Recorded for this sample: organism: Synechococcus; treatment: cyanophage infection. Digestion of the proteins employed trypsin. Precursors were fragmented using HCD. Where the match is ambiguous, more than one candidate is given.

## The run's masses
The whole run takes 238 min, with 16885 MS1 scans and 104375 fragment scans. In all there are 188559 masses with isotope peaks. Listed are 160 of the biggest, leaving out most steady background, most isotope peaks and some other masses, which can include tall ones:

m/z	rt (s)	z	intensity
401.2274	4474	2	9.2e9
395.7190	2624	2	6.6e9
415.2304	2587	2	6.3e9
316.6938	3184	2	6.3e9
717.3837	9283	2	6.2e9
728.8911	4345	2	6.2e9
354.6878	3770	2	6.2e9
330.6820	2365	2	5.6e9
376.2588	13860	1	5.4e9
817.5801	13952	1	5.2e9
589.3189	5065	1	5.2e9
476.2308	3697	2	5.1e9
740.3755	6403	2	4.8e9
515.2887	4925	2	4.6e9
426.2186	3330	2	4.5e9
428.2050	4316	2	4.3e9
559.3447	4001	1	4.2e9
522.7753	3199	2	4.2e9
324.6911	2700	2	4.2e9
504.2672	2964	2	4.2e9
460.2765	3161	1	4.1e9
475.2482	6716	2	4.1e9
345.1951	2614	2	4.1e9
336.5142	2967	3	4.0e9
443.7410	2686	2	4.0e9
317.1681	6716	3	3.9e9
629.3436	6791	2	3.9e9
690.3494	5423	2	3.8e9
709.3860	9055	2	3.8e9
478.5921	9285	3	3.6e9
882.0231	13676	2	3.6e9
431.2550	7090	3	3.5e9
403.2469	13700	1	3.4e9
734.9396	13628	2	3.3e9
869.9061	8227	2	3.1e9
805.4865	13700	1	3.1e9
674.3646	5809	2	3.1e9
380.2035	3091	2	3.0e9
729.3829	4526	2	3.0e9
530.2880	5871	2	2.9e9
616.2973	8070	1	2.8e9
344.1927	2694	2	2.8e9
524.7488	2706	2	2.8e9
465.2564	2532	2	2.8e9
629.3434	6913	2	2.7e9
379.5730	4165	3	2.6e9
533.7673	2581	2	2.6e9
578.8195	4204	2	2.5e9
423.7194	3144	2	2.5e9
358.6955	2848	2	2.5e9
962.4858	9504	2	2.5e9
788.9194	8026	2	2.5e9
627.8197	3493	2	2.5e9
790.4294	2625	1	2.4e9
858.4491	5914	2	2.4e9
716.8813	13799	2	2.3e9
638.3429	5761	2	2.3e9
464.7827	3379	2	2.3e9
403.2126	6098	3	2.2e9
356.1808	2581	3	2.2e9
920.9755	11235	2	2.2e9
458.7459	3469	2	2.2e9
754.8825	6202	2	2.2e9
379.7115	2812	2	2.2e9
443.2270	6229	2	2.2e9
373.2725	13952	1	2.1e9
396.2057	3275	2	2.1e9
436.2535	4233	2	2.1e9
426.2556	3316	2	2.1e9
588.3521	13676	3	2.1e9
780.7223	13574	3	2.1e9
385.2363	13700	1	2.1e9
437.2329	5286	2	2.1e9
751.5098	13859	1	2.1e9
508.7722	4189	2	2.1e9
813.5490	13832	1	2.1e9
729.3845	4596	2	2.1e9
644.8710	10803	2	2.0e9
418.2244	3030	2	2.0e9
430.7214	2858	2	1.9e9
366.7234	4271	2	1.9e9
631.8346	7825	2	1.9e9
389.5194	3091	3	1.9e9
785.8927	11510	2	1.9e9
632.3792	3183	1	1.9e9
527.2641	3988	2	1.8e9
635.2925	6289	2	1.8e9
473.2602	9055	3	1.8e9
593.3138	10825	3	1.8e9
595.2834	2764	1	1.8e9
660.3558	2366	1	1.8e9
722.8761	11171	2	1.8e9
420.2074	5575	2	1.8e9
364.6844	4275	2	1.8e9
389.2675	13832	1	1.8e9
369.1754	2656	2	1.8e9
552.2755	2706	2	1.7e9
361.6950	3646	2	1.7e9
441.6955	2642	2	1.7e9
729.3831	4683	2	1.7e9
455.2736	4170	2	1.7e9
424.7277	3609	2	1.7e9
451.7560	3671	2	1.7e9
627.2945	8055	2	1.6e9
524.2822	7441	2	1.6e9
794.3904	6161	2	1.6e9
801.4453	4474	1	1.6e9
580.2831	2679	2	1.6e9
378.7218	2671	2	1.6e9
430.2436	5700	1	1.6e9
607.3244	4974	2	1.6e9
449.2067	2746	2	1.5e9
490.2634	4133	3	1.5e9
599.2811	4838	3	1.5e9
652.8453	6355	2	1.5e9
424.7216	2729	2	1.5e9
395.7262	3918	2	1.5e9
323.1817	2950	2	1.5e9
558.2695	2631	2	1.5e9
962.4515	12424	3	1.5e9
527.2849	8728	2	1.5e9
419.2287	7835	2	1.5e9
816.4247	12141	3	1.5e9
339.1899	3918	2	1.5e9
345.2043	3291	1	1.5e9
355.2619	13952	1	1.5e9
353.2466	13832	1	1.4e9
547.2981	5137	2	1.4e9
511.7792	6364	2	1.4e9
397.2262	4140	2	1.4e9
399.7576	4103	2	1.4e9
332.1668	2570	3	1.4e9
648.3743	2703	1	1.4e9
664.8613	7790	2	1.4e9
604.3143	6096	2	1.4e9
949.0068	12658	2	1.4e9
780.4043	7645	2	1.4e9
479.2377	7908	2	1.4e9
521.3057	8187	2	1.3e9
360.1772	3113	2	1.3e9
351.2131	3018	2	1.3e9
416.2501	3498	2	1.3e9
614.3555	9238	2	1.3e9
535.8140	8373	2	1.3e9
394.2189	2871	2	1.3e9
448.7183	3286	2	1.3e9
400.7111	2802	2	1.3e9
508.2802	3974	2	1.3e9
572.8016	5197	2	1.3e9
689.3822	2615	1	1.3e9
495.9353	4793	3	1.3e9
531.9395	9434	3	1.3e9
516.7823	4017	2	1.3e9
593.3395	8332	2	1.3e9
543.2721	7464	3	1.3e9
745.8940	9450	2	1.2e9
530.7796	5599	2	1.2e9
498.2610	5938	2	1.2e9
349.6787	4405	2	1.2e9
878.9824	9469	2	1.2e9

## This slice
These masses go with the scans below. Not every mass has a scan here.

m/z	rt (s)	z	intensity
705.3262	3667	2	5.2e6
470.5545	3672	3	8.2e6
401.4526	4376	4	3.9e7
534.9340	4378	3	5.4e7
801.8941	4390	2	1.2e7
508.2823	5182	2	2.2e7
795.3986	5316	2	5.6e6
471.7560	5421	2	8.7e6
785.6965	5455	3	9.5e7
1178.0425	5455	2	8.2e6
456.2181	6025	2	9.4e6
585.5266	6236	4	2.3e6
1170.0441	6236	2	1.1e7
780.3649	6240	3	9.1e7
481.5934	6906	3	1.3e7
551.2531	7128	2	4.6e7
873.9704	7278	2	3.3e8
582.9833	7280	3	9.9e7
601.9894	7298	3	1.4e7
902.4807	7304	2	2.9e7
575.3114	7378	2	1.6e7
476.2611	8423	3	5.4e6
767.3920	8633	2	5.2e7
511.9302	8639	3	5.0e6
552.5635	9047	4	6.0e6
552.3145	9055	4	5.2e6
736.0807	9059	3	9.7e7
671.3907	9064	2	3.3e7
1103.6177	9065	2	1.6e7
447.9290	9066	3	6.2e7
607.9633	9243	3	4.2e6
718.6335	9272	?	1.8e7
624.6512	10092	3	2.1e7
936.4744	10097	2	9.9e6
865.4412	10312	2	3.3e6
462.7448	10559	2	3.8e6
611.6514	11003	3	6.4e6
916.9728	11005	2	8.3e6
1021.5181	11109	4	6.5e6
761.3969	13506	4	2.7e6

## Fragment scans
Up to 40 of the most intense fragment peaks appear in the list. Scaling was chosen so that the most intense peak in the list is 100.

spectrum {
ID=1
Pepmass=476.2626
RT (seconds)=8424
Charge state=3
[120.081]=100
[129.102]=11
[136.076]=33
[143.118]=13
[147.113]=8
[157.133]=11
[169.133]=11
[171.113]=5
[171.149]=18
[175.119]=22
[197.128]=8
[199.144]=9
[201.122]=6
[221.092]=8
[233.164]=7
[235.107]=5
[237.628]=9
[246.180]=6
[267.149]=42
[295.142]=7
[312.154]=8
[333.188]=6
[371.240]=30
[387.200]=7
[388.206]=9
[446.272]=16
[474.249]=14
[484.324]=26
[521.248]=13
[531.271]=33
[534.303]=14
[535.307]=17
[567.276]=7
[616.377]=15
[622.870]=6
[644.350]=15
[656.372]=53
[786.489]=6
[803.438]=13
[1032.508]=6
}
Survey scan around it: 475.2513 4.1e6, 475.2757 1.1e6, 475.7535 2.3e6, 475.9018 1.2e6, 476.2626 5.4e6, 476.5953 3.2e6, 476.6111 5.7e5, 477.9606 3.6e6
Rank 1: VVPVDSSVLGPMAR (0.90)
Peak annotations: y1 175.119 | y4 474.249 | y4^2+ 237.628 | y5 531.271 | y6 644.350 | y10 1032.508 | b2 199.144 | a2 171.149

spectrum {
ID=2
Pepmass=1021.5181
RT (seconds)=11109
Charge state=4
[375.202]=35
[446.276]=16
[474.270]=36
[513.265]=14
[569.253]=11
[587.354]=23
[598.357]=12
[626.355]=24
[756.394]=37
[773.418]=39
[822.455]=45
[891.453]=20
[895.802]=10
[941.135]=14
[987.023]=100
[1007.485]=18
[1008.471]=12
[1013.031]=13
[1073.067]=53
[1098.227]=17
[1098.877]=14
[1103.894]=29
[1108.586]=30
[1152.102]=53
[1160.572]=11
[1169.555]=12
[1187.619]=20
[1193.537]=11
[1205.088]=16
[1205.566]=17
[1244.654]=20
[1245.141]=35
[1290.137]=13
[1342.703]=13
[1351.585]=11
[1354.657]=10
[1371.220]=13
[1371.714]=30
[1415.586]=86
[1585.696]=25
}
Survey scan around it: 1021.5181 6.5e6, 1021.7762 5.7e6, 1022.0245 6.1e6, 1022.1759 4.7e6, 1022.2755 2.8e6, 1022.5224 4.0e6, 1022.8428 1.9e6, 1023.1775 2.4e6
Rank 1: none found

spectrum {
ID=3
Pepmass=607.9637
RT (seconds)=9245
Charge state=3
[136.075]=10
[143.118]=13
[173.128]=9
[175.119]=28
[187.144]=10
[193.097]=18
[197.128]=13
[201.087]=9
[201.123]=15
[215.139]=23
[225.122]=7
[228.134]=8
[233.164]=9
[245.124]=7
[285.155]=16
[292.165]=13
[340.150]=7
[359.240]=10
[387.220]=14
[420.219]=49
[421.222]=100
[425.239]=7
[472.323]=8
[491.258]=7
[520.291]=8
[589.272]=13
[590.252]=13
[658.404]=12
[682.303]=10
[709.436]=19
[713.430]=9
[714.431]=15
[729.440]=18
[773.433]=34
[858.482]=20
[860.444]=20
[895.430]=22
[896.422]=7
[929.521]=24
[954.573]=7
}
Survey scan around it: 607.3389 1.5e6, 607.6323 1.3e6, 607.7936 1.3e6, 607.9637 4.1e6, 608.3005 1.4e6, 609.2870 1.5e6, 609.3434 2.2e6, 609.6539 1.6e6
Rank 1: none found
Part of the spectrum fits: VGQAEAWLLAR, 2+, precursor 607.34. Ions: y1 175.119 | b3 285.155 | y3 359.240 | y4 472.323 | y5 658.404 | y6 729.440 | y7 858.482 | y8 929.521

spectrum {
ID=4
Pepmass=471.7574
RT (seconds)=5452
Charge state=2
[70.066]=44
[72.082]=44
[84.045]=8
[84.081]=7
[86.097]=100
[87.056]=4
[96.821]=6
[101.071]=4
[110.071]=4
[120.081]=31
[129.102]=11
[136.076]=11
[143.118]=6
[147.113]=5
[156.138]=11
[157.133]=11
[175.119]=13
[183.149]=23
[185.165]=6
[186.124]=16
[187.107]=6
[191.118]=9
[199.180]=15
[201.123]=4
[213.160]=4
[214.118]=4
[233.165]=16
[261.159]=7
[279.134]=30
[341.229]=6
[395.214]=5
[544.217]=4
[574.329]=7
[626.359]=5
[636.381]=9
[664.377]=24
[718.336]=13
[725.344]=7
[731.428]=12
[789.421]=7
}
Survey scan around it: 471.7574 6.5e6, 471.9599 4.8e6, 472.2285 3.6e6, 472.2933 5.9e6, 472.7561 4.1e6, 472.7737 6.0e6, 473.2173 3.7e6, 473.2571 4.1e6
Rank 1: no reliable match

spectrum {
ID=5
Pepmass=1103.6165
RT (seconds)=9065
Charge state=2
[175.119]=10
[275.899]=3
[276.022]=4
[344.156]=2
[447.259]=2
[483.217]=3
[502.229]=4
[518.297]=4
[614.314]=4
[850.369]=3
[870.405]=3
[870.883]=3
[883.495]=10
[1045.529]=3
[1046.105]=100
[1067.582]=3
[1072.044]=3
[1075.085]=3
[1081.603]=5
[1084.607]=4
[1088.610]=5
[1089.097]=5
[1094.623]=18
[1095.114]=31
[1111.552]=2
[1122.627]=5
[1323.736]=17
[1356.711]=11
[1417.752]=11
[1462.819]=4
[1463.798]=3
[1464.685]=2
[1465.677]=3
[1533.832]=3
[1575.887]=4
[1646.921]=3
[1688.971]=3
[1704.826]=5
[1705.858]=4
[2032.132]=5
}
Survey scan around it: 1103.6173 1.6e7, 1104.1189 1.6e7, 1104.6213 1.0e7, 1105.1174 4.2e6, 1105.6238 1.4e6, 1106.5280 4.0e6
Rank 1: DGAASVLIRPAAPGTGVIAGGSIR (0.90)
Peak annotations: y1 175.119 | y12 1084.607 | y15 1323.736 | y23^2+ 1046.105 | b7 614.314 | b9 883.495 | b12 1122.627 | b17 1533.832 | b18 1646.921 | b23 2032.132 | y12-NH3 1067.582 | y16-NH3 1462.819 | y17-NH3 1575.887 | y18-NH3 1688.971 | b6-H2O 483.217 | b16-NH3 1417.752 | a12 1094.623 | parent-NH3^2+ 1095.114

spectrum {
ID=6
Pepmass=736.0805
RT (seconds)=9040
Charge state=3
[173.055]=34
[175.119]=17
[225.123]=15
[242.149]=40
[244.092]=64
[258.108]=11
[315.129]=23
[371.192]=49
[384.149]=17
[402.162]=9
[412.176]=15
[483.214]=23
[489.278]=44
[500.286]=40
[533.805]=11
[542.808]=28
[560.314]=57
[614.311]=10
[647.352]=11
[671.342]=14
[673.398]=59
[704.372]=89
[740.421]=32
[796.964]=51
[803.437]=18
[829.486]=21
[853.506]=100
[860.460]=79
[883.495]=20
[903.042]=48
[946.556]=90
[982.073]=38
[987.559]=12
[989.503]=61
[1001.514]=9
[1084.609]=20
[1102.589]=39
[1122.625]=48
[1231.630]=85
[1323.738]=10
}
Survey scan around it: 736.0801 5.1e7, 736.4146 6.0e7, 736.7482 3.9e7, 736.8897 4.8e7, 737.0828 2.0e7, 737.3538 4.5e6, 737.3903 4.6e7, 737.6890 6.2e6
The same neutral mass as scan 5, in a different charge state and at about the same time. Recurring here: that scan's b7, b9, b12, y1, y12 and y15.
Rank 1: DGAASVLIRPAAPGTGVIAGGSIR (0.99)
Peak annotations: y1 175.119 | y5 489.278 | y6 560.314 | y7 673.398 | y9 829.486 | y11 987.559 | y12 1084.609 | y12^2+ 542.808 | y15 1323.738 | y16^2+ 740.421 | y17^2+ 796.964 | y18^2+ 853.506 | y19^2+ 903.042 | y20^2+ 946.556 | y21^2+ 982.073 | b2 173.055 | b3 244.092 | b4 315.129 | b5 402.162 | b7 614.311 | b9 883.495 | b12 1122.625 | y12-H2O^2+ 533.805 | b5-H2O 384.149 | IAG internal 242.149

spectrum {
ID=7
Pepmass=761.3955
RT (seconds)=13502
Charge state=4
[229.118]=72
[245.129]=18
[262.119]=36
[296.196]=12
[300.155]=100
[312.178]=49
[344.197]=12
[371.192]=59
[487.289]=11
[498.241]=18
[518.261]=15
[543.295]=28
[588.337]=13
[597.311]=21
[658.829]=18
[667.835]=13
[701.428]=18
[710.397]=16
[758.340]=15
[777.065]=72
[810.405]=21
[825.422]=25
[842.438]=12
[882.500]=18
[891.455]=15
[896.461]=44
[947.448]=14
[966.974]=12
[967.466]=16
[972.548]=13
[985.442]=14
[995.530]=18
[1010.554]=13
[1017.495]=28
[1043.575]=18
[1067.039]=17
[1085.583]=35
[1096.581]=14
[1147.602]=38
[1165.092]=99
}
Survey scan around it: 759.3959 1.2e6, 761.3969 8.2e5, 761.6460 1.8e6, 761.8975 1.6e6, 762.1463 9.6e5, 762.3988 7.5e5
Rank 1: DLAAFPVPVVTGLGHEDDLTVADLVADHR (0.99)
Peak annotations: y2 312.178 | y4 498.241 | y5 597.311 | y6 710.397 | y7 825.422 | y8 896.461 | y9 995.530 | y10 1096.581 | y18^2+ 966.974 | y19^2+ 1017.495 | y20^2+ 1067.039 | y22^2+ 1165.092 | y22^3+ 777.065 | y24^3+ 842.438 | y25^3+ 891.455 | b2 229.118 | b3 300.155 | b4 371.192 | b5 518.261 | FP internal 245.129 | VPV internal 296.196 | FPV internal 344.197

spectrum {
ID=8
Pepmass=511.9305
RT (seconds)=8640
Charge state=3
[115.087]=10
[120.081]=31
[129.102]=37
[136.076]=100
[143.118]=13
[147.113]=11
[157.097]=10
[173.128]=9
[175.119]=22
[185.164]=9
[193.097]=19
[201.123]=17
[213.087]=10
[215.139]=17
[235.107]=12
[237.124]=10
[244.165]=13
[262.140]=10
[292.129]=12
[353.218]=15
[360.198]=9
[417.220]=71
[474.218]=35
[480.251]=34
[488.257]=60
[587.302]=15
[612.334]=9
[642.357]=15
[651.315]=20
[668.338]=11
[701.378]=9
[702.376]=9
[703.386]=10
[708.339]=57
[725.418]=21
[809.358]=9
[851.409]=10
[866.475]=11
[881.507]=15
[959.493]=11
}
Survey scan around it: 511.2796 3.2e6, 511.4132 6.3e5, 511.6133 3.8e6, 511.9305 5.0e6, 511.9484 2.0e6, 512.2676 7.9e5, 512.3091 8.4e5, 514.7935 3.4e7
Rank 1: AAGAELGITYLPDDK (0.90)
Peak annotations: y1 147.113 | y2 262.140 | y4 474.218 | y5 587.302 | y7 851.409 | y1-H2O 129.102 | a2 115.087 | imm Y 136.076

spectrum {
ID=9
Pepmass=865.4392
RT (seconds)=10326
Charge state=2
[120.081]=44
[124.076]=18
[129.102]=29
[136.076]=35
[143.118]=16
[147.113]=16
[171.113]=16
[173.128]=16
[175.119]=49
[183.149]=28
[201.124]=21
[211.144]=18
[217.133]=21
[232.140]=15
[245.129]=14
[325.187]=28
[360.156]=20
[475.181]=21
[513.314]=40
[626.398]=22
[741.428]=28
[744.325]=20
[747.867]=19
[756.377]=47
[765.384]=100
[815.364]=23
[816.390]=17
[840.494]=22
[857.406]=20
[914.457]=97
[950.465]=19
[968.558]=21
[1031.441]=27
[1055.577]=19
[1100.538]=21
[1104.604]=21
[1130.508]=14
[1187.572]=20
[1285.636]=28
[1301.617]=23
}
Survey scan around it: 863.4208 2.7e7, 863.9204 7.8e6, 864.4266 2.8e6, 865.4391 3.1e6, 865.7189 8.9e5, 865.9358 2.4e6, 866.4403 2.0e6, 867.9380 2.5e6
Rank 1: VTPFDDSGAVDLPLAGR (0.99)
Peak annotations: y1 175.119 | y2 232.140 | y5 513.314 | y6 626.398 | y7 741.428 | y8 840.494 | y10 968.558 | y11 1055.577 | y13 1285.636 | y15^2+ 765.384 | b2 201.124 | y15-H2O^2+ 756.377 | b7-H2O 744.325 | a2 173.128 | AV-CO internal 143.118 | AV internal 171.113 | LP-CO internal 183.149 | LP internal 211.144 | PF-CO internal 217.133 | PF internal 245.129 | PFD internal 360.156 | PFDD internal 475.181 | imm F 120.081

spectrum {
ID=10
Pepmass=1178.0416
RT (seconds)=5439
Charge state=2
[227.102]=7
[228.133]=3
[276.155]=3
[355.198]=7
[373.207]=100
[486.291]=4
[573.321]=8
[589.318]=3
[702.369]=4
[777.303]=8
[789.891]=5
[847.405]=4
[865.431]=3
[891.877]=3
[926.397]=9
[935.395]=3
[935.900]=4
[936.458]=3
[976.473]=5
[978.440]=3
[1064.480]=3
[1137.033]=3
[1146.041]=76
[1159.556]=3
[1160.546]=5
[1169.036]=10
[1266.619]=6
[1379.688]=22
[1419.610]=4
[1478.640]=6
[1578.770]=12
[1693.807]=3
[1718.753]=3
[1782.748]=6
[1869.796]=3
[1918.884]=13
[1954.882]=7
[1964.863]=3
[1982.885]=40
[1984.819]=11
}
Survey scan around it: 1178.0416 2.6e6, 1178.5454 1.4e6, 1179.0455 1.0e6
Rank 1: VQTAM[Oxidation]DDGATRQEAYESIPEK (0.99)
Peak annotations: y2 276.155 | y3 373.207 | y4 486.291 | y5 573.321 | y6 702.369 | y7 865.431 | y8 936.458 | y14 1578.770 | y14^2+ 789.891 | y15 1693.807 | y15^2+ 847.405 | y17^2+ 978.440 | y19^2+ 1064.480 | b2 228.133 | b7 777.303 | b13 1419.610 | b16 1782.748 | b16^2+ 891.877 | b17 1869.796 | b17^2+ 935.395 | b18 1982.885 | y3-H2O 355.198 | b16-CH4SO 1718.753 | b17-H2O^2+ 926.397 | b18-CH4SO 1918.884 | b18-H2O 1964.863 | a18 1954.882 | parent-CH4SO^2+ 1146.041 | parent-H2O^2+ 1169.036 | PE internal 227.102 | b17^2+ isotope 935.900

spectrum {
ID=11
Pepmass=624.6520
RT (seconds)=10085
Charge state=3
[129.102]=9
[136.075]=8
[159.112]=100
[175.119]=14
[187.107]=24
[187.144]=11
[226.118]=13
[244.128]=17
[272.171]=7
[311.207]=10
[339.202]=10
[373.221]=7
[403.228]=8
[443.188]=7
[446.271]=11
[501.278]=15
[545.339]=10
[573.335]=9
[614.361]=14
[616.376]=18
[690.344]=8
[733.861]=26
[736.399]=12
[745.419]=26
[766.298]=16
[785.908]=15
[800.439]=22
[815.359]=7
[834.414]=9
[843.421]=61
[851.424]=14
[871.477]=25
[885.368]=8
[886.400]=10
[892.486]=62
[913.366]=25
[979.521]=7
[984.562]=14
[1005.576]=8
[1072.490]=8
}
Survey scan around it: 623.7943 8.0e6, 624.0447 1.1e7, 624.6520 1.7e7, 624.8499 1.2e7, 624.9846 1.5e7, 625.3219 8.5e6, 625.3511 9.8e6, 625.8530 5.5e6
Rank 1: SVDSQFSHLAWIQTPR (0.99)
Peak annotations: y1 175.119 | y2 272.171 | y3 373.221 | y4 501.278 | y5 614.361 | y6 800.439 | y7 871.477 | y8 984.562 | y13^2+ 785.908 | y14^2+ 843.421 | b2 187.107 | y14-H2O^2+ 834.414 | a2 159.112

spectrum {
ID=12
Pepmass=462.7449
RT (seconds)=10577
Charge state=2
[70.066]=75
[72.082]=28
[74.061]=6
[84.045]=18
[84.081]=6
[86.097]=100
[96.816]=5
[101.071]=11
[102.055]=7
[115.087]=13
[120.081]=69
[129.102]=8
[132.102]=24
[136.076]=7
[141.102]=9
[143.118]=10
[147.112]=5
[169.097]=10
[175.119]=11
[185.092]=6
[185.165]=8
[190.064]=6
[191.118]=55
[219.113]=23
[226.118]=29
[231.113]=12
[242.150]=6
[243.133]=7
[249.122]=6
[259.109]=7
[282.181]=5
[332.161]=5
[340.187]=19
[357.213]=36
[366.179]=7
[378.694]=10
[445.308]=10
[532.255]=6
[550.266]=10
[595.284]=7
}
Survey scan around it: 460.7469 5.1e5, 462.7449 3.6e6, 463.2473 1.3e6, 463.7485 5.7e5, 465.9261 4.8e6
Rank 1: AFFTTPQL (0.85)
Peak annotations: y1 132.102 | y3 357.213 | b2 219.113 | b3 366.179 | y2-H2O 242.150 | y2-NH3 243.133 | y3-NH3 340.187 | b5-H2O 550.266 | a2 191.118 | PQ internal 226.118 | FT-H2O internal 231.113 | FT internal 249.122 | imm P 70.066 | imm T 74.061 | imm Q-NH3 84.045 | imm L/I 86.097 | imm Q 101.071 | imm F 120.081

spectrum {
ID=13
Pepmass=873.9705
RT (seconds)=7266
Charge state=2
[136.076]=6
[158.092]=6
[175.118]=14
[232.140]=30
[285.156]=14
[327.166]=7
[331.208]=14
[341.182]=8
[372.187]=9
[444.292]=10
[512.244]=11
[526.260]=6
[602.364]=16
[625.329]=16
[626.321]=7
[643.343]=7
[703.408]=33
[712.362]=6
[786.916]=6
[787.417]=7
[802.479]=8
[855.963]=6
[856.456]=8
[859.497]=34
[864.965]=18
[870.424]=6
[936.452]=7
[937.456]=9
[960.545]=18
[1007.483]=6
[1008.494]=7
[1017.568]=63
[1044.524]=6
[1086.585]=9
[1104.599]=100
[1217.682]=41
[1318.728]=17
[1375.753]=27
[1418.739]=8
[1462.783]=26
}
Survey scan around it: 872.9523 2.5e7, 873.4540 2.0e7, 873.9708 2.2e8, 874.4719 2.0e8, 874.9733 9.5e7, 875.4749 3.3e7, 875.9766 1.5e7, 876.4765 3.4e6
Rank 1: VGQSGTLSGTGVTGTLVGR (0.99)
Peak annotations: y1 175.118 | y2 232.140 | y3 331.208 | y4 444.292 | y6 602.364 | y7 703.408 | y8 802.479 | y9 859.497 | y10 960.545 | y11 1017.568 | y12 1104.599 | y13 1217.682 | y14 1318.728 | y15 1375.753 | y16 1462.783 | b3 285.156 | b4 372.187 | b7 643.343 | b12 1044.524 | y1-NH3 158.092 | y12-H2O 1086.585 | y17-H2O^2+ 786.916 | y17-NH3^2+ 787.417 | b6-H2O 512.244 | b7-H2O 625.329 | b8-H2O 712.362 | b10-H2O 870.424 | parent-H2O^2+ 864.965

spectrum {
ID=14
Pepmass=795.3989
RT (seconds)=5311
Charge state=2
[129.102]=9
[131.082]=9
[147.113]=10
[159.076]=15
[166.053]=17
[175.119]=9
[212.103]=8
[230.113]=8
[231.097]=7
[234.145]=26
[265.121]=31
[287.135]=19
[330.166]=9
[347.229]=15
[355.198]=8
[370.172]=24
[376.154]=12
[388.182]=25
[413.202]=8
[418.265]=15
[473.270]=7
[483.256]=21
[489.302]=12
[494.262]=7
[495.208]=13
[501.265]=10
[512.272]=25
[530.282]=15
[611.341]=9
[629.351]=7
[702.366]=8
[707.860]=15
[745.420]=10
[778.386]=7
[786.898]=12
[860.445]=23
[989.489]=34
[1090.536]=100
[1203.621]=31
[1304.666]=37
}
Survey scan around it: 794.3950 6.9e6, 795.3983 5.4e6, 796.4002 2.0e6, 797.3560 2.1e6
Rank 1: unassigned
Part of the spectrum fits: SAQTLTEDQQAALSK, 2+, precursor 795.90. Ions: y1 147.113 | b2 159.076 | y2 234.145 | b3 287.135 | y3 347.229 | b4 388.182 | y4 418.265 | y5 489.302 | b5 501.265 | y7 745.420 | y8 860.445 | y9 989.489 | y10 1090.536 | y11 1203.621 | y12 1304.666

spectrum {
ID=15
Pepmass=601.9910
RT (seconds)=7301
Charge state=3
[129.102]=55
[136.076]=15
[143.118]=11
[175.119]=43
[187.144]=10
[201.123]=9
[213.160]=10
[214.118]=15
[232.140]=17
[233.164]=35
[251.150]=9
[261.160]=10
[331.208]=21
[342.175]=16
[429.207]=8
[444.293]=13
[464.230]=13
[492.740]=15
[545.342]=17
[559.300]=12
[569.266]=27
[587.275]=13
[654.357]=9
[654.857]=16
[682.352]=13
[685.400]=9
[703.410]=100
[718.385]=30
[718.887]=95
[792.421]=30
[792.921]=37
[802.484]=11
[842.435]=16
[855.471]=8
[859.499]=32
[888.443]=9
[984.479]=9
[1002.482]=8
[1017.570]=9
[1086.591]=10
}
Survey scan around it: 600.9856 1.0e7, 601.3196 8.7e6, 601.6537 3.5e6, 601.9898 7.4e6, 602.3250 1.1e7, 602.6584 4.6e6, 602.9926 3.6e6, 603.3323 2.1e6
Compared with scan 13, the neutral mass is about 57.02 Da heavier. Recurring here: that scan's y1, y2, y3, y4, y7, y8, y9 and y11. Shifted by that mass: scan 13's b3 to 342.175, b4 to 429.207.
Rank 1: [Carbamidomethyl]-VGQSGTLSGTGVTGTLVGR (0.75)
Peak annotations: y1 175.119 | y2 232.140 | y3 331.208 | y4 444.293 | y5 545.342 | y7 703.410 | y8 802.484 | y9 859.499 | y11 1017.570 | b2 214.118 | b3 342.175 | b4 429.207 | b6 587.275 | b11 1002.482 | y7-H2O 685.400 | y12-H2O 1086.591 | b6-H2O 569.266 | b7-H2O 682.352 | b11-H2O 984.479 | a1 129.102 | LS internal 201.123 | LV internal 213.160

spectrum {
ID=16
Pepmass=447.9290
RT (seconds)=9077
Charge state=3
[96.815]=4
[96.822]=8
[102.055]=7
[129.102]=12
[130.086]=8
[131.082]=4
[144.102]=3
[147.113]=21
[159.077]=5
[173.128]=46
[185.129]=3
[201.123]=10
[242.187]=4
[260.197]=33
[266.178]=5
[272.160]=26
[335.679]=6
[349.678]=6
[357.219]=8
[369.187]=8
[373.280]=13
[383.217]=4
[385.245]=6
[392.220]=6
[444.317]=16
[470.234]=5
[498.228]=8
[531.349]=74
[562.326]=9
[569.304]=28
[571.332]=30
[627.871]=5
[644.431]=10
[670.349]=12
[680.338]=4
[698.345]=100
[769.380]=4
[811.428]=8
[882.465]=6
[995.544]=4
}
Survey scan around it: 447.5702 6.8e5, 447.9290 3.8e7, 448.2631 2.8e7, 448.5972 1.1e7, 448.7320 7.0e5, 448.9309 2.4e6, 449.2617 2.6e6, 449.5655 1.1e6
Rank 1: SIRPDEISAILK (0.99)
Peak annotations: y1 147.113 | y2 260.197 | y3 373.280 | y4 444.317 | y5 531.349 | y5^2+ 266.178 | y6 644.431 | y10^2+ 571.332 | y11^2+ 627.871 | b2 201.123 | b5 569.304 | b6 698.345 | b6^2+ 349.678 | b7 811.428 | y1-H2O 129.102 | y1-NH3 130.086 | y2-H2O 242.187 | y10-H2O^2+ 562.326 | b6-H2O 680.338 | a2 173.128 | a6 670.349 | SA-CO internal 131.082 | SA internal 159.077 | AI internal 185.129 | ISA internal 272.160 | RPD internal 369.187 | ISAI internal 385.245 | RPDE internal 498.228 | imm E 102.055

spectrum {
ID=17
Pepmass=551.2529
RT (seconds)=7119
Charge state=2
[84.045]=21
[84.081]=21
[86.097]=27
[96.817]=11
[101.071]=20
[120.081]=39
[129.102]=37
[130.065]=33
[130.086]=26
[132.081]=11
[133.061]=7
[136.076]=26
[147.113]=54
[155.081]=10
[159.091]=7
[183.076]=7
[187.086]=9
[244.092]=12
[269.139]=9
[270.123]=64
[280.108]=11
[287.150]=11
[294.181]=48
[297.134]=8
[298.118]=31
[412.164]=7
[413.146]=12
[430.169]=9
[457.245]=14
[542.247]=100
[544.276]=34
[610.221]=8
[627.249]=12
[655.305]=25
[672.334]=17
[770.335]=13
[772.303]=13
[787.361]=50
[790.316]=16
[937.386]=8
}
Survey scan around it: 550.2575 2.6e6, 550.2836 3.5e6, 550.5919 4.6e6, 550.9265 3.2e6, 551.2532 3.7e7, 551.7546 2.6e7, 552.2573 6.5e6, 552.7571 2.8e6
Rank 1: QWDQSYFK (0.99)
Peak annotations: y1 147.113 | y2 294.181 | y3 457.245 | y4 544.276 | y5 672.334 | y6 787.361 | b3 430.169 | y1-H2O 129.102 | y1-NH3 130.086 | y5-NH3 655.305 | y6-NH3 770.335 | b2-H2O 297.134 | b2-NH3 298.118 | b3-H2O 412.164 | b3-NH3 413.146 | b5-H2O 627.249 | b6-H2O 790.316 | b7-H2O 937.386 | a1 101.071 | a2 287.150 | parent-H2O^2+ 542.247 | DQ internal 244.092 | imm Q-NH3 84.045 | imm K-NH3 84.081 | imm F 120.081 | imm Y 136.076 | imm W 159.091

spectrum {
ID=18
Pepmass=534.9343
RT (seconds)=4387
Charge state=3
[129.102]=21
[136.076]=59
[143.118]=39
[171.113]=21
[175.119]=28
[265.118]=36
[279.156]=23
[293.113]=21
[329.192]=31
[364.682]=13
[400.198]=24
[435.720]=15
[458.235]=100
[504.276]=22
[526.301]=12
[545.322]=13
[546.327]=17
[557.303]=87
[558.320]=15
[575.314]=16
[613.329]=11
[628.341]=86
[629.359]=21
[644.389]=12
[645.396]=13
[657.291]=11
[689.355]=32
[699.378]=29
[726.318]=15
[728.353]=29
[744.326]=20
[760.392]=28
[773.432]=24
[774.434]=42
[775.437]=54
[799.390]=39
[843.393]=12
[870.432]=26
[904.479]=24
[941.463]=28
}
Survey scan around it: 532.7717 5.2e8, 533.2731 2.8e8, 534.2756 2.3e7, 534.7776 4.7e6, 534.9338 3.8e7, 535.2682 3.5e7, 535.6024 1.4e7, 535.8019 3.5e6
Rank 1: GRDQAESVANASLER (0.99)
Peak annotations: y1 175.119 | y4 504.276 | y5 575.314 | y6 689.355 | y7 760.392 | b6 657.291 | b7 744.326 | b8 843.393 | y5-H2O 557.303 | y5-H2O^2+ 279.156 | b7-H2O 726.318

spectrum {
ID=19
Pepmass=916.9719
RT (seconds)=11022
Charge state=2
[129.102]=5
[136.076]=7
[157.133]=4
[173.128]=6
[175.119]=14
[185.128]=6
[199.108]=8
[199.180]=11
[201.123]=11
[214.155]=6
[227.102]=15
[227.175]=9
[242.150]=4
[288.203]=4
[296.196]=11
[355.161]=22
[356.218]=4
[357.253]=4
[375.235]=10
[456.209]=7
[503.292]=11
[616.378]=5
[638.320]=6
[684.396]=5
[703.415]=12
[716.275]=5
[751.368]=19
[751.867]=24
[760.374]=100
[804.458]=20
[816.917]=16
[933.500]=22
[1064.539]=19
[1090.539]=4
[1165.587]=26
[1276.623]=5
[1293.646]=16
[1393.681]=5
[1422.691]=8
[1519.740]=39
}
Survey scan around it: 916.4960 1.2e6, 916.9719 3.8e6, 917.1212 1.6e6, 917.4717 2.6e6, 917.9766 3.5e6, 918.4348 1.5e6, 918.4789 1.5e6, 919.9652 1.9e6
Rank 1: LSIPEQTMETSLQSLR (0.99)
Peak annotations: y1 175.119 | y2 288.203 | y3 375.235 | y4 503.292 | y5 616.378 | y6 703.415 | y7 804.458 | y8 933.500 | y9 1064.539 | y10 1165.587 | y11 1293.646 | y12 1422.691 | y13 1519.740 | y13^2+ 760.374 | y14^2+ 816.917 | b2 201.123 | y11-NH3 1276.623 | y11-H2O^2+ 638.320 | y13-H2O^2+ 751.368 | y13-NH3^2+ 751.867 | b3-H2O 296.196 | a2 173.128 | PE-CO internal 199.108 | LQ-CO internal 214.155 | PE internal 227.102 | LQ internal 242.150 | PEQ internal 355.161 | PEQT internal 456.209

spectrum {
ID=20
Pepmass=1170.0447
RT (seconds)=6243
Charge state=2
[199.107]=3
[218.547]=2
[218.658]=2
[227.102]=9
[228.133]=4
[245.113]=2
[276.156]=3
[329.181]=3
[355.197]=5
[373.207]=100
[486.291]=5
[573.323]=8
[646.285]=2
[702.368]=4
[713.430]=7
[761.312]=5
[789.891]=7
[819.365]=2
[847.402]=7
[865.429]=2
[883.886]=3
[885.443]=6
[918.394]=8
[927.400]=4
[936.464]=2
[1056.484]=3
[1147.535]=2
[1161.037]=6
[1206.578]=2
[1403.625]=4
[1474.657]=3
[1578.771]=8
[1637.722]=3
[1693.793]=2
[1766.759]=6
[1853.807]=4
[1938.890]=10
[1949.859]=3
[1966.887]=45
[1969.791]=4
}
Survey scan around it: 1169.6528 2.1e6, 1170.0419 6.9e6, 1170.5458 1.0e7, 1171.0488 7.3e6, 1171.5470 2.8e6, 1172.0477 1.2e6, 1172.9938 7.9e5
Relative to scan 10, the neutral mass is about 15.99 Da lighter. Recurring here: that scan's y5, y6, y7, y8, y14, y14^2+, y15 and y15^2+. Shifted by that mass, divided by the ion's charge: scan 10's b7 to 761.312, b13 to 1403.625, b16 to 1766.759, b16^2+ to 883.886, b17 to 1853.807.
Rank 1: VQTAMDDGATRQEAYESIPEK (0.99)
Peak annotations: y2 276.156 | y3 373.207 | y4 486.291 | y5 573.323 | y6 702.368 | y7 865.429 | y8 936.464 | y14 1578.771 | y14^2+ 789.891 | y15 1693.793 | y15^2+ 847.402 | y19^2+ 1056.484 | b2 228.133 | b3 329.181 | b6 646.285 | b7 761.312 | b13 1403.625 | b14 1474.657 | b15 1637.722 | b15^2+ 819.365 | b16 1766.759 | b16^2+ 883.886 | b17 1853.807 | b17^2+ 927.400 | b18 1966.887 | y3-H2O 355.197 | b17-H2O^2+ 918.394 | b18-NH3 1949.859 | a18 1938.890 | parent-H2O^2+ 1161.037 | PE-CO internal 199.107 | PE internal 227.102

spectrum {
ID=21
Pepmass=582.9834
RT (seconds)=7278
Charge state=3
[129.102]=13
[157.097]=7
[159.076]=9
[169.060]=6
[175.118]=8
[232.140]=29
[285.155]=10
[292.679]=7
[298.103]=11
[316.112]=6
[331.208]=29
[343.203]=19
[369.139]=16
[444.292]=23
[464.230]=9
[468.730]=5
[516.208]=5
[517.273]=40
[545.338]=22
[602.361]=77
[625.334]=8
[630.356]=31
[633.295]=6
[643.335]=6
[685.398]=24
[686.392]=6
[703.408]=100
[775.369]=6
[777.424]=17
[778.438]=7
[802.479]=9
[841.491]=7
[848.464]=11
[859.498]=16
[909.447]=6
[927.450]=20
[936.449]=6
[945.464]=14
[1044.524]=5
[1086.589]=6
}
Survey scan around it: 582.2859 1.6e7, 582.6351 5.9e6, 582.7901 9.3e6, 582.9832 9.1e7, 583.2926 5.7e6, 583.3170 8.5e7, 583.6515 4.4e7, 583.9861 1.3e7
Same neutral mass as scan 13, in a different charge state and at about the same time. Recurring here: that scan's y1, y2, y3, y4, y6, y7, y8 and y9.
Rank 1: VGQSGTLSGTGVTGTLVGR (0.99)
Peak annotations: y1 175.118 | y2 232.140 | y3 331.208 | y4 444.292 | y5 545.338 | y6 602.361 | y7 703.408 | y8 802.479 | y9 859.498 | b2 157.097 | b3 285.155 | b7 643.335 | b11 945.464 | b12 1044.524 | y6-H2O^2+ 292.679 | y7-H2O 685.398 | y7-H2O^2+ 343.203 | y9-H2O 841.491 | y12-H2O 1086.589 | b7-H2O 625.334 | b11-H2O 927.450 | a2 129.102 | GT internal 159.076
Apparently also in the isolation window: EGEAFIGLDGR, 2+, precursor 582.29. Ions: b3 316.112 | y5 517.273 | y6 630.356 | y7 777.424 | y8 848.464

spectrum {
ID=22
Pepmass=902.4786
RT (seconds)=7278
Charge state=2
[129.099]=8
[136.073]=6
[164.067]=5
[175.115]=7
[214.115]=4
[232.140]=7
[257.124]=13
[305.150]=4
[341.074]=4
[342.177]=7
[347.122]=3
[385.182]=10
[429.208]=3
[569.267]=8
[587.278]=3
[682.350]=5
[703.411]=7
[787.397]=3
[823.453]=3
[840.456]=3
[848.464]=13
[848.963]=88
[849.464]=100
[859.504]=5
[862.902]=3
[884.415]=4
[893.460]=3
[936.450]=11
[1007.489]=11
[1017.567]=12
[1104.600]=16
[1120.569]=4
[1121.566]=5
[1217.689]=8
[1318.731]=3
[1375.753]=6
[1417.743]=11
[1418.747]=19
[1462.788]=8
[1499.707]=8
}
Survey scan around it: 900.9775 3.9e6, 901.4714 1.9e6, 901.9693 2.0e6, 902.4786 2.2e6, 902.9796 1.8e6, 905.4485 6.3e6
Compared with scan 21, this peptide measures about 57.01 Da heavier. Shared peaks include scan 21's y2, y7 and y9. Shifted by that mass: that scan's b3 to 342.177.
Rank 1: [Carbamidomethyl]-VGQSGTLSGTGVTGTLVGR (0.70)
Peak annotations: y2 232.140 | y7 703.411 | y9 859.504 | y11 1017.567 | y12 1104.600 | y13 1217.689 | y14 1318.731 | y15 1375.753 | y16 1462.788 | b3 342.177 | b4 429.208 | b6 587.278 | b8 787.397 | b6-H2O 569.267 | b7-H2O 682.350

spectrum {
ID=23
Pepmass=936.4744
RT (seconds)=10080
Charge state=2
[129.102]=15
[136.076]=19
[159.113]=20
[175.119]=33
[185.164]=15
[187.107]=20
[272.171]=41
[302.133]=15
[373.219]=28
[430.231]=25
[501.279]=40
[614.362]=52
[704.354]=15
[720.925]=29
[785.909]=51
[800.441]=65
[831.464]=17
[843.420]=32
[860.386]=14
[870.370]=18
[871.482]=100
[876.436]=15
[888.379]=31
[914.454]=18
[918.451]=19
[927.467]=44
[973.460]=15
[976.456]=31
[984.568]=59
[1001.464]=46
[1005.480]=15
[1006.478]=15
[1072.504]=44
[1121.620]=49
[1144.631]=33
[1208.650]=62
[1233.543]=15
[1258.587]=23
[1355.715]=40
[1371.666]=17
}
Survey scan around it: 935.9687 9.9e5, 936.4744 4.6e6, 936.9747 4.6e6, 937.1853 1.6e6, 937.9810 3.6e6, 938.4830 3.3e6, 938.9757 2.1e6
The same neutral mass as scan 11, at another charge and at about the same time. Recurring here: that scan's y3, y4, y5, y6, y7, y8, y13^2+ and y14^2+.
Rank 1: SVDSQFSHLAWIQTPR (0.99)
Peak annotations: y1 175.119 | y2 272.171 | y3 373.219 | y4 501.279 | y5 614.362 | y6 800.441 | y7 871.482 | y8 984.568 | y9 1121.620 | y10 1208.650 | y11 1355.715 | y13^2+ 785.909 | y14^2+ 843.420 | b2 187.107 | b3 302.133 | b8 888.379 | b9 1001.464 | b10 1072.504 | b11 1258.587 | b12 1371.666 | b8-H2O 870.370 | a2 159.113 | a8 860.386 | parent-H2O^2+ 927.467

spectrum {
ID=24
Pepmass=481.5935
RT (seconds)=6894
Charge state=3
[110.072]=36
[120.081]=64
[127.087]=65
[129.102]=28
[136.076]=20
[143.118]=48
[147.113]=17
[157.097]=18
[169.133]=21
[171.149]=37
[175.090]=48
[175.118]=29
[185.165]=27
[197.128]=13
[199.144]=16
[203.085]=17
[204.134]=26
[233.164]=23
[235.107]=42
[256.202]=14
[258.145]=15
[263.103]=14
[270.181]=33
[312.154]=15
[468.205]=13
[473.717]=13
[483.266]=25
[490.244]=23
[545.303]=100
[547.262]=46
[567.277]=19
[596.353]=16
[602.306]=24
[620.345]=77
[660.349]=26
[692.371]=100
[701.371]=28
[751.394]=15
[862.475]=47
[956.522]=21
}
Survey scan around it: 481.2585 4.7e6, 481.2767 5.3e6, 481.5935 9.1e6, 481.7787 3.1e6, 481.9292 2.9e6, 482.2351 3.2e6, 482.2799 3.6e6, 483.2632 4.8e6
Compared with scan 1, this peptide measures about 15.99 Da heavier. The peaks in common include that scan's b2 and y1. Shifted by that mass: scan 1's y4 to 490.244, y5 to 547.262, y6 to 660.349.
Rank 1: VVPVDSSVLGPM[Oxidation]AR (0.90)
Peak annotations: y1 175.118 | y4 490.244 | y5 547.262 | y6 660.349 | b2 199.144 | y5-CH4SO 483.266 | y6-CH4SO 596.353 | a2 171.149

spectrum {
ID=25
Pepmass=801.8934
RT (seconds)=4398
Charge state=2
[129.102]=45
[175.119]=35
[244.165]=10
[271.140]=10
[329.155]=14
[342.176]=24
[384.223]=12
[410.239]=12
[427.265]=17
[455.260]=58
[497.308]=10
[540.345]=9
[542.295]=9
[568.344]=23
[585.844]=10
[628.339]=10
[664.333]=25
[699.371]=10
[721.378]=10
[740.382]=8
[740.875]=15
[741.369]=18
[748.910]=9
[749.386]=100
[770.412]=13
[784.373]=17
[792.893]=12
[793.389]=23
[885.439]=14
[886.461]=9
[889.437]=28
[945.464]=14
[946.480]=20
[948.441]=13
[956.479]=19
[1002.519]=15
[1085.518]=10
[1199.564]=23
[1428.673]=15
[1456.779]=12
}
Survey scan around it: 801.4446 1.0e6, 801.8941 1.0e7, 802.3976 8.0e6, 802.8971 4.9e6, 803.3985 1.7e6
Rank 1: GRDQAESVANASLER (0.60)
Peak annotations: y1 175.119 | y9 946.480 | b3 329.155 | b14 1428.673 | parent-H2O^2+ 792.893 | parent-NH3^2+ 793.389

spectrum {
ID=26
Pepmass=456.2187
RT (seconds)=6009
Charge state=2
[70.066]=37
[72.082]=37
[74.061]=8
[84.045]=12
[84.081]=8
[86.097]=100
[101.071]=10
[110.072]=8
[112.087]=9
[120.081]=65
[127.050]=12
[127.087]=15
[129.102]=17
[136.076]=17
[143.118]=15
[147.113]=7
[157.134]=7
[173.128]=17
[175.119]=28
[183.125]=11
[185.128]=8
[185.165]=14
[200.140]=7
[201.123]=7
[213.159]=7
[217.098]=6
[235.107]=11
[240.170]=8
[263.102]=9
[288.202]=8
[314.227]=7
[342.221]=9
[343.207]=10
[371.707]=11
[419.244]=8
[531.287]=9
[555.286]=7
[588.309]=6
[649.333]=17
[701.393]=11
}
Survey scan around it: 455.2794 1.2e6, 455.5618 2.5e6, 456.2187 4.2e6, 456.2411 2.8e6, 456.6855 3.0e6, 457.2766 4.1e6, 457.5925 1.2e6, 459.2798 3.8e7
Rank 1: FDTELMR (0.85)
Peak annotations: y1 175.119 | y3 419.244 | y5 649.333 | b2 263.102 | a2 235.107 | imm T 74.061 | imm E-H2O 84.045 | imm L/I 86.097 | imm R-NH3 112.087 | imm F 120.081

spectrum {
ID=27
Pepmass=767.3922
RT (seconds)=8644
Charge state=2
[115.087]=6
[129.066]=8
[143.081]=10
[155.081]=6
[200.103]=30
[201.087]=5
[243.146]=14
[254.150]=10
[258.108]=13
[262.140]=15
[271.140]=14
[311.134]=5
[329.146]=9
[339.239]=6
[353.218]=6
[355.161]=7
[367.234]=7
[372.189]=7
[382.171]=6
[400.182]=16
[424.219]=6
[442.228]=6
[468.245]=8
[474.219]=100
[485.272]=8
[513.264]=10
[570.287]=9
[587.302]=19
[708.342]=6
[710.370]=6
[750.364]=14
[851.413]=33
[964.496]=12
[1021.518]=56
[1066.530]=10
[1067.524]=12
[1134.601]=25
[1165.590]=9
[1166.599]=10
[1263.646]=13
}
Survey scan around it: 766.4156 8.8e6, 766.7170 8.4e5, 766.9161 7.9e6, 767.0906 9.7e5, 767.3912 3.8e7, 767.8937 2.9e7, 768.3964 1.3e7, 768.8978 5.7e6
The same neutral mass as scan 8, at another charge and at about the same time. Recurring here: that scan's y2, y4, y5 and y7.
Rank 1: AAGAELGITYLPDDK (0.99)
Peak annotations: y2 262.140 | y4 474.219 | y5 587.302 | y6 750.364 | y7 851.413 | y8 964.496 | y9 1021.518 | y10 1134.601 | y11 1263.646 | b2 143.081 | b3 200.103 | b4 271.140 | b5 400.182 | b6 513.264 | b7 570.287 | b5-H2O 382.171 | a2 115.087 | a4 243.146 | a5 372.189 | a6 485.272 | AG internal 129.066 | AE internal 201.087 | GAE internal 258.108 | AGAE internal 329.146

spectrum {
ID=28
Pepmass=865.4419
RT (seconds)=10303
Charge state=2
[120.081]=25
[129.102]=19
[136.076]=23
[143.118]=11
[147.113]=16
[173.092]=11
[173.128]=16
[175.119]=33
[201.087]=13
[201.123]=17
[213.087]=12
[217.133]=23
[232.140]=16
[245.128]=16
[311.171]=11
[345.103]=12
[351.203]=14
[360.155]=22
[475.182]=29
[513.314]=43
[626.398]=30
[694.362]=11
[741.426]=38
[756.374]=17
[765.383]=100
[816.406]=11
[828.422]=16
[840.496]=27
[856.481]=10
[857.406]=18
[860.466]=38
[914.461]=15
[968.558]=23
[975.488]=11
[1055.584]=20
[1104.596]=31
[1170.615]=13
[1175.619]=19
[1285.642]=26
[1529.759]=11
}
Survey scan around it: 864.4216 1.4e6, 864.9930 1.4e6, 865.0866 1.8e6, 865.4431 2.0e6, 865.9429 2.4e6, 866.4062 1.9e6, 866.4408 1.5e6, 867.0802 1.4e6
Same precursor as scan 9 and at about the same time. The peaks in common include scan 9's y5, y6, y7, y8, y10, y11, y13 and y15^2+.
Rank 1: VTPFDDSGAVDLPLAGR (0.99)
Peak annotations: y1 175.119 | y2 232.140 | y5 513.314 | y6 626.398 | y7 741.426 | y8 840.496 | y10 968.558 | y11 1055.584 | y12 1170.615 | y13 1285.642 | y15 1529.759 | y15^2+ 765.383 | b2 201.123 | y15-H2O^2+ 756.374 | a2 173.128 | PF-CO internal 217.133 | PF internal 245.128 | PFD internal 360.155 | PFDD internal 475.182 | imm F 120.081

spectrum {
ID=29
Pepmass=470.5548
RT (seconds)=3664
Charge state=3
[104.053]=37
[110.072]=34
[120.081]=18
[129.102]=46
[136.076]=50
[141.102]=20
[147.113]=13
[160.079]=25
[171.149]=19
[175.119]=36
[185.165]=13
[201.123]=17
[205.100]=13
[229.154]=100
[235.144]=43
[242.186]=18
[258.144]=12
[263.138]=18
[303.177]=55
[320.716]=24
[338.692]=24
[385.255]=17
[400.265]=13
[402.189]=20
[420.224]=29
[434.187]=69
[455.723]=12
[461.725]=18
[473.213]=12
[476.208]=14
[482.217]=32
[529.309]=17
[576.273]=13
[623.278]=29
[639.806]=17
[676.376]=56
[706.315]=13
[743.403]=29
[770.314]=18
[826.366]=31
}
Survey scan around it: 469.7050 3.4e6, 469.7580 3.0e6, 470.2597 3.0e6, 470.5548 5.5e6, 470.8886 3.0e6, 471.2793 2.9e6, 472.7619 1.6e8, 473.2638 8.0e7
Rank 1: MTTIHSYTGDQR (0.99)
Peak annotations: y1 175.119 | y2 303.177 | y5 576.273 | y7 826.366 | y8^2+ 482.217 | y11^2+ 639.806 | y8-H2O^2+ 473.213 | a2 205.100 | imm M 104.053 | imm H 110.072 | imm Y 136.076

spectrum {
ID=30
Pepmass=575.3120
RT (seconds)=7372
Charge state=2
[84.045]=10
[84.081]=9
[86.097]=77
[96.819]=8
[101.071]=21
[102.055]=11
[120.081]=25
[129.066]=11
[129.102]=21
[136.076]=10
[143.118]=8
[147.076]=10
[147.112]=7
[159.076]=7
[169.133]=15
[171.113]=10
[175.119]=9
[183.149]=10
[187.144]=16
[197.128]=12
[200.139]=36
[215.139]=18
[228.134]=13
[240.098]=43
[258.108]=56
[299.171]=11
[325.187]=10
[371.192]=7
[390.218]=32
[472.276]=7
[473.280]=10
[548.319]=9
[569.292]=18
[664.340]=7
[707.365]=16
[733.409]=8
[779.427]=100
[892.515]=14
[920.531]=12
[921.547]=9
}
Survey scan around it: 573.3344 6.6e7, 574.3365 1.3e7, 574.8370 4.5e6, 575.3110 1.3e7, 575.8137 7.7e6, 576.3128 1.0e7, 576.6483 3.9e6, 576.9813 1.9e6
Rank 1: EQIPISSFTK (0.90)
Peak annotations: y1 147.112 | y5 569.292 | y7 779.427 | y7^2+ 390.218 | y8 892.515 | b2 258.108 | b3 371.192 | y1-H2O 129.102 | b2-H2O 240.098 | a1 102.055 | imm E-H2O 84.045 | imm K-NH3 84.081 | imm L/I 86.097 | imm Q 101.071 | imm F 120.081

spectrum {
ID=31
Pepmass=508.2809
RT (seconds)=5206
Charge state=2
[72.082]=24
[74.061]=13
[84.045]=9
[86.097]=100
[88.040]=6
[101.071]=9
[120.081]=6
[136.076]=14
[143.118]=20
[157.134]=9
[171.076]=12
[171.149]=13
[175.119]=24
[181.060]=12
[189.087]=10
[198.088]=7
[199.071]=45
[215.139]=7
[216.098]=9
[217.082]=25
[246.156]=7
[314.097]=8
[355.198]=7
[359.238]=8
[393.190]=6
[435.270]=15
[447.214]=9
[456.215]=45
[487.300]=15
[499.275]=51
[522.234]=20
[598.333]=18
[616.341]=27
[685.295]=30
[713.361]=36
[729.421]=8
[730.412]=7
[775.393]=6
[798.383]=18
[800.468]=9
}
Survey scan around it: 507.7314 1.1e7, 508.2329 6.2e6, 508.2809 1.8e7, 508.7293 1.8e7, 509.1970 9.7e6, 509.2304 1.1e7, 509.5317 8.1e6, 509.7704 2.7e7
Rank 1: QSAIEQLAR (0.99)
Peak annotations: y1 175.119 | y2 246.156 | y3 359.238 | y4 487.300 | y5 616.341 | y6 729.421 | y7 800.468 | b2 216.098 | y5-H2O 598.333 | b2-H2O 198.088 | b2-NH3 199.071 | a1 101.071 | parent-H2O^2+ 499.275 | imm E-H2O 84.045 | imm L/I 86.097

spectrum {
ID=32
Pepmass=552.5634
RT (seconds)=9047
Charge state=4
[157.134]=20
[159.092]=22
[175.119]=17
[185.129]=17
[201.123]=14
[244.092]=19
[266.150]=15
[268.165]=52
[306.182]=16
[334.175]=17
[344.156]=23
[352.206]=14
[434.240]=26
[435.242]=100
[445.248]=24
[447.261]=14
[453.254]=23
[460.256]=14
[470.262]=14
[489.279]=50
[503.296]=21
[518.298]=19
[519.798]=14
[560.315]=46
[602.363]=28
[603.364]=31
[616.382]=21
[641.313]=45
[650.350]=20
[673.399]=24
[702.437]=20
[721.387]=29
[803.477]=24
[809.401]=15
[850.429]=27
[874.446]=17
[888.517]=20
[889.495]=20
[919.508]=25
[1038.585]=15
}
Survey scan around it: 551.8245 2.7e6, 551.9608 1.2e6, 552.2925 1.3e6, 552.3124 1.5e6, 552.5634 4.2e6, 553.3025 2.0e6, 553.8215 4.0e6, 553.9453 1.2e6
Rank 1: DGAASVLIRPAAPGTGVIAGGSIR isolated at M+1 (0.90)
Peak annotations: y1 175.119 | y5 489.279 | y6 560.315 | y7 673.399 | y19^3+ 602.363 | b3 244.092

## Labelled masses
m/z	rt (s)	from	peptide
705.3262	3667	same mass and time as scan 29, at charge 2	MTTIHSYTGDQR
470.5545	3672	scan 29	MTTIHSYTGDQR
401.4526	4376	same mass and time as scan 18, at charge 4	GRDQAESVANASLER
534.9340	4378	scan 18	GRDQAESVANASLER
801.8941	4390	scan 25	GRDQAESVANASLER (uncertain)
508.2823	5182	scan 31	QSAIEQLAR
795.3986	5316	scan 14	unassigned
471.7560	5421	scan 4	unassigned
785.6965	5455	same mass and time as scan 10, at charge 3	VQTAM[Oxidation]DDGATRQEAYESIPEK
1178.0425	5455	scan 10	VQTAM[Oxidation]DDGATRQEAYESIPEK
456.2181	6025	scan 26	FDTELMR
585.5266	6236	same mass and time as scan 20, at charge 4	VQTAMDDGATRQEAYESIPEK
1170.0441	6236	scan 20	VQTAMDDGATRQEAYESIPEK
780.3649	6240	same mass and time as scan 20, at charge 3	VQTAMDDGATRQEAYESIPEK
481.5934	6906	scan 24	VVPVDSSVLGPM[Oxidation]AR
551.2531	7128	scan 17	QWDQSYFK
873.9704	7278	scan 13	VGQSGTLSGTGVTGTLVGR
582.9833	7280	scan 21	VGQSGTLSGTGVTGTLVGR
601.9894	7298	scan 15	[Carbamidomethyl]-VGQSGTLSGTGVTGTLVGR (uncertain)
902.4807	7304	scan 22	[Carbamidomethyl]-VGQSGTLSGTGVTGTLVGR (uncertain)
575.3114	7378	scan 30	EQIPISSFTK
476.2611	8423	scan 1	VVPVDSSVLGPMAR
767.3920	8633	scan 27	AAGAELGITYLPDDK
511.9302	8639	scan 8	AAGAELGITYLPDDK
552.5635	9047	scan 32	DGAASVLIRPAAPGTGVIAGGSIR isolated at M+1
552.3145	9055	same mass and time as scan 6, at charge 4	DGAASVLIRPAAPGTGVIAGGSIR
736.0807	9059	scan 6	DGAASVLIRPAAPGTGVIAGGSIR
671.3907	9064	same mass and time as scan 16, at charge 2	SIRPDEISAILK
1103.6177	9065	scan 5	DGAASVLIRPAAPGTGVIAGGSIR
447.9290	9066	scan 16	SIRPDEISAILK
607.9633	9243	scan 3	unassigned
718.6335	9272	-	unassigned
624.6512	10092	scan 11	SVDSQFSHLAWIQTPR
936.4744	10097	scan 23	SVDSQFSHLAWIQTPR
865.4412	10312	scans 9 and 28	VTPFDDSGAVDLPLAGR
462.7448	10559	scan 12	AFFTTPQL
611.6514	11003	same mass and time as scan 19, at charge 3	LSIPEQTMETSLQSLR
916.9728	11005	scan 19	LSIPEQTMETSLQSLR
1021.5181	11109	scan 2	unassigned
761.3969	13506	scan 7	DLAAFPVPVVTGLGHEDDLTVADLVADHR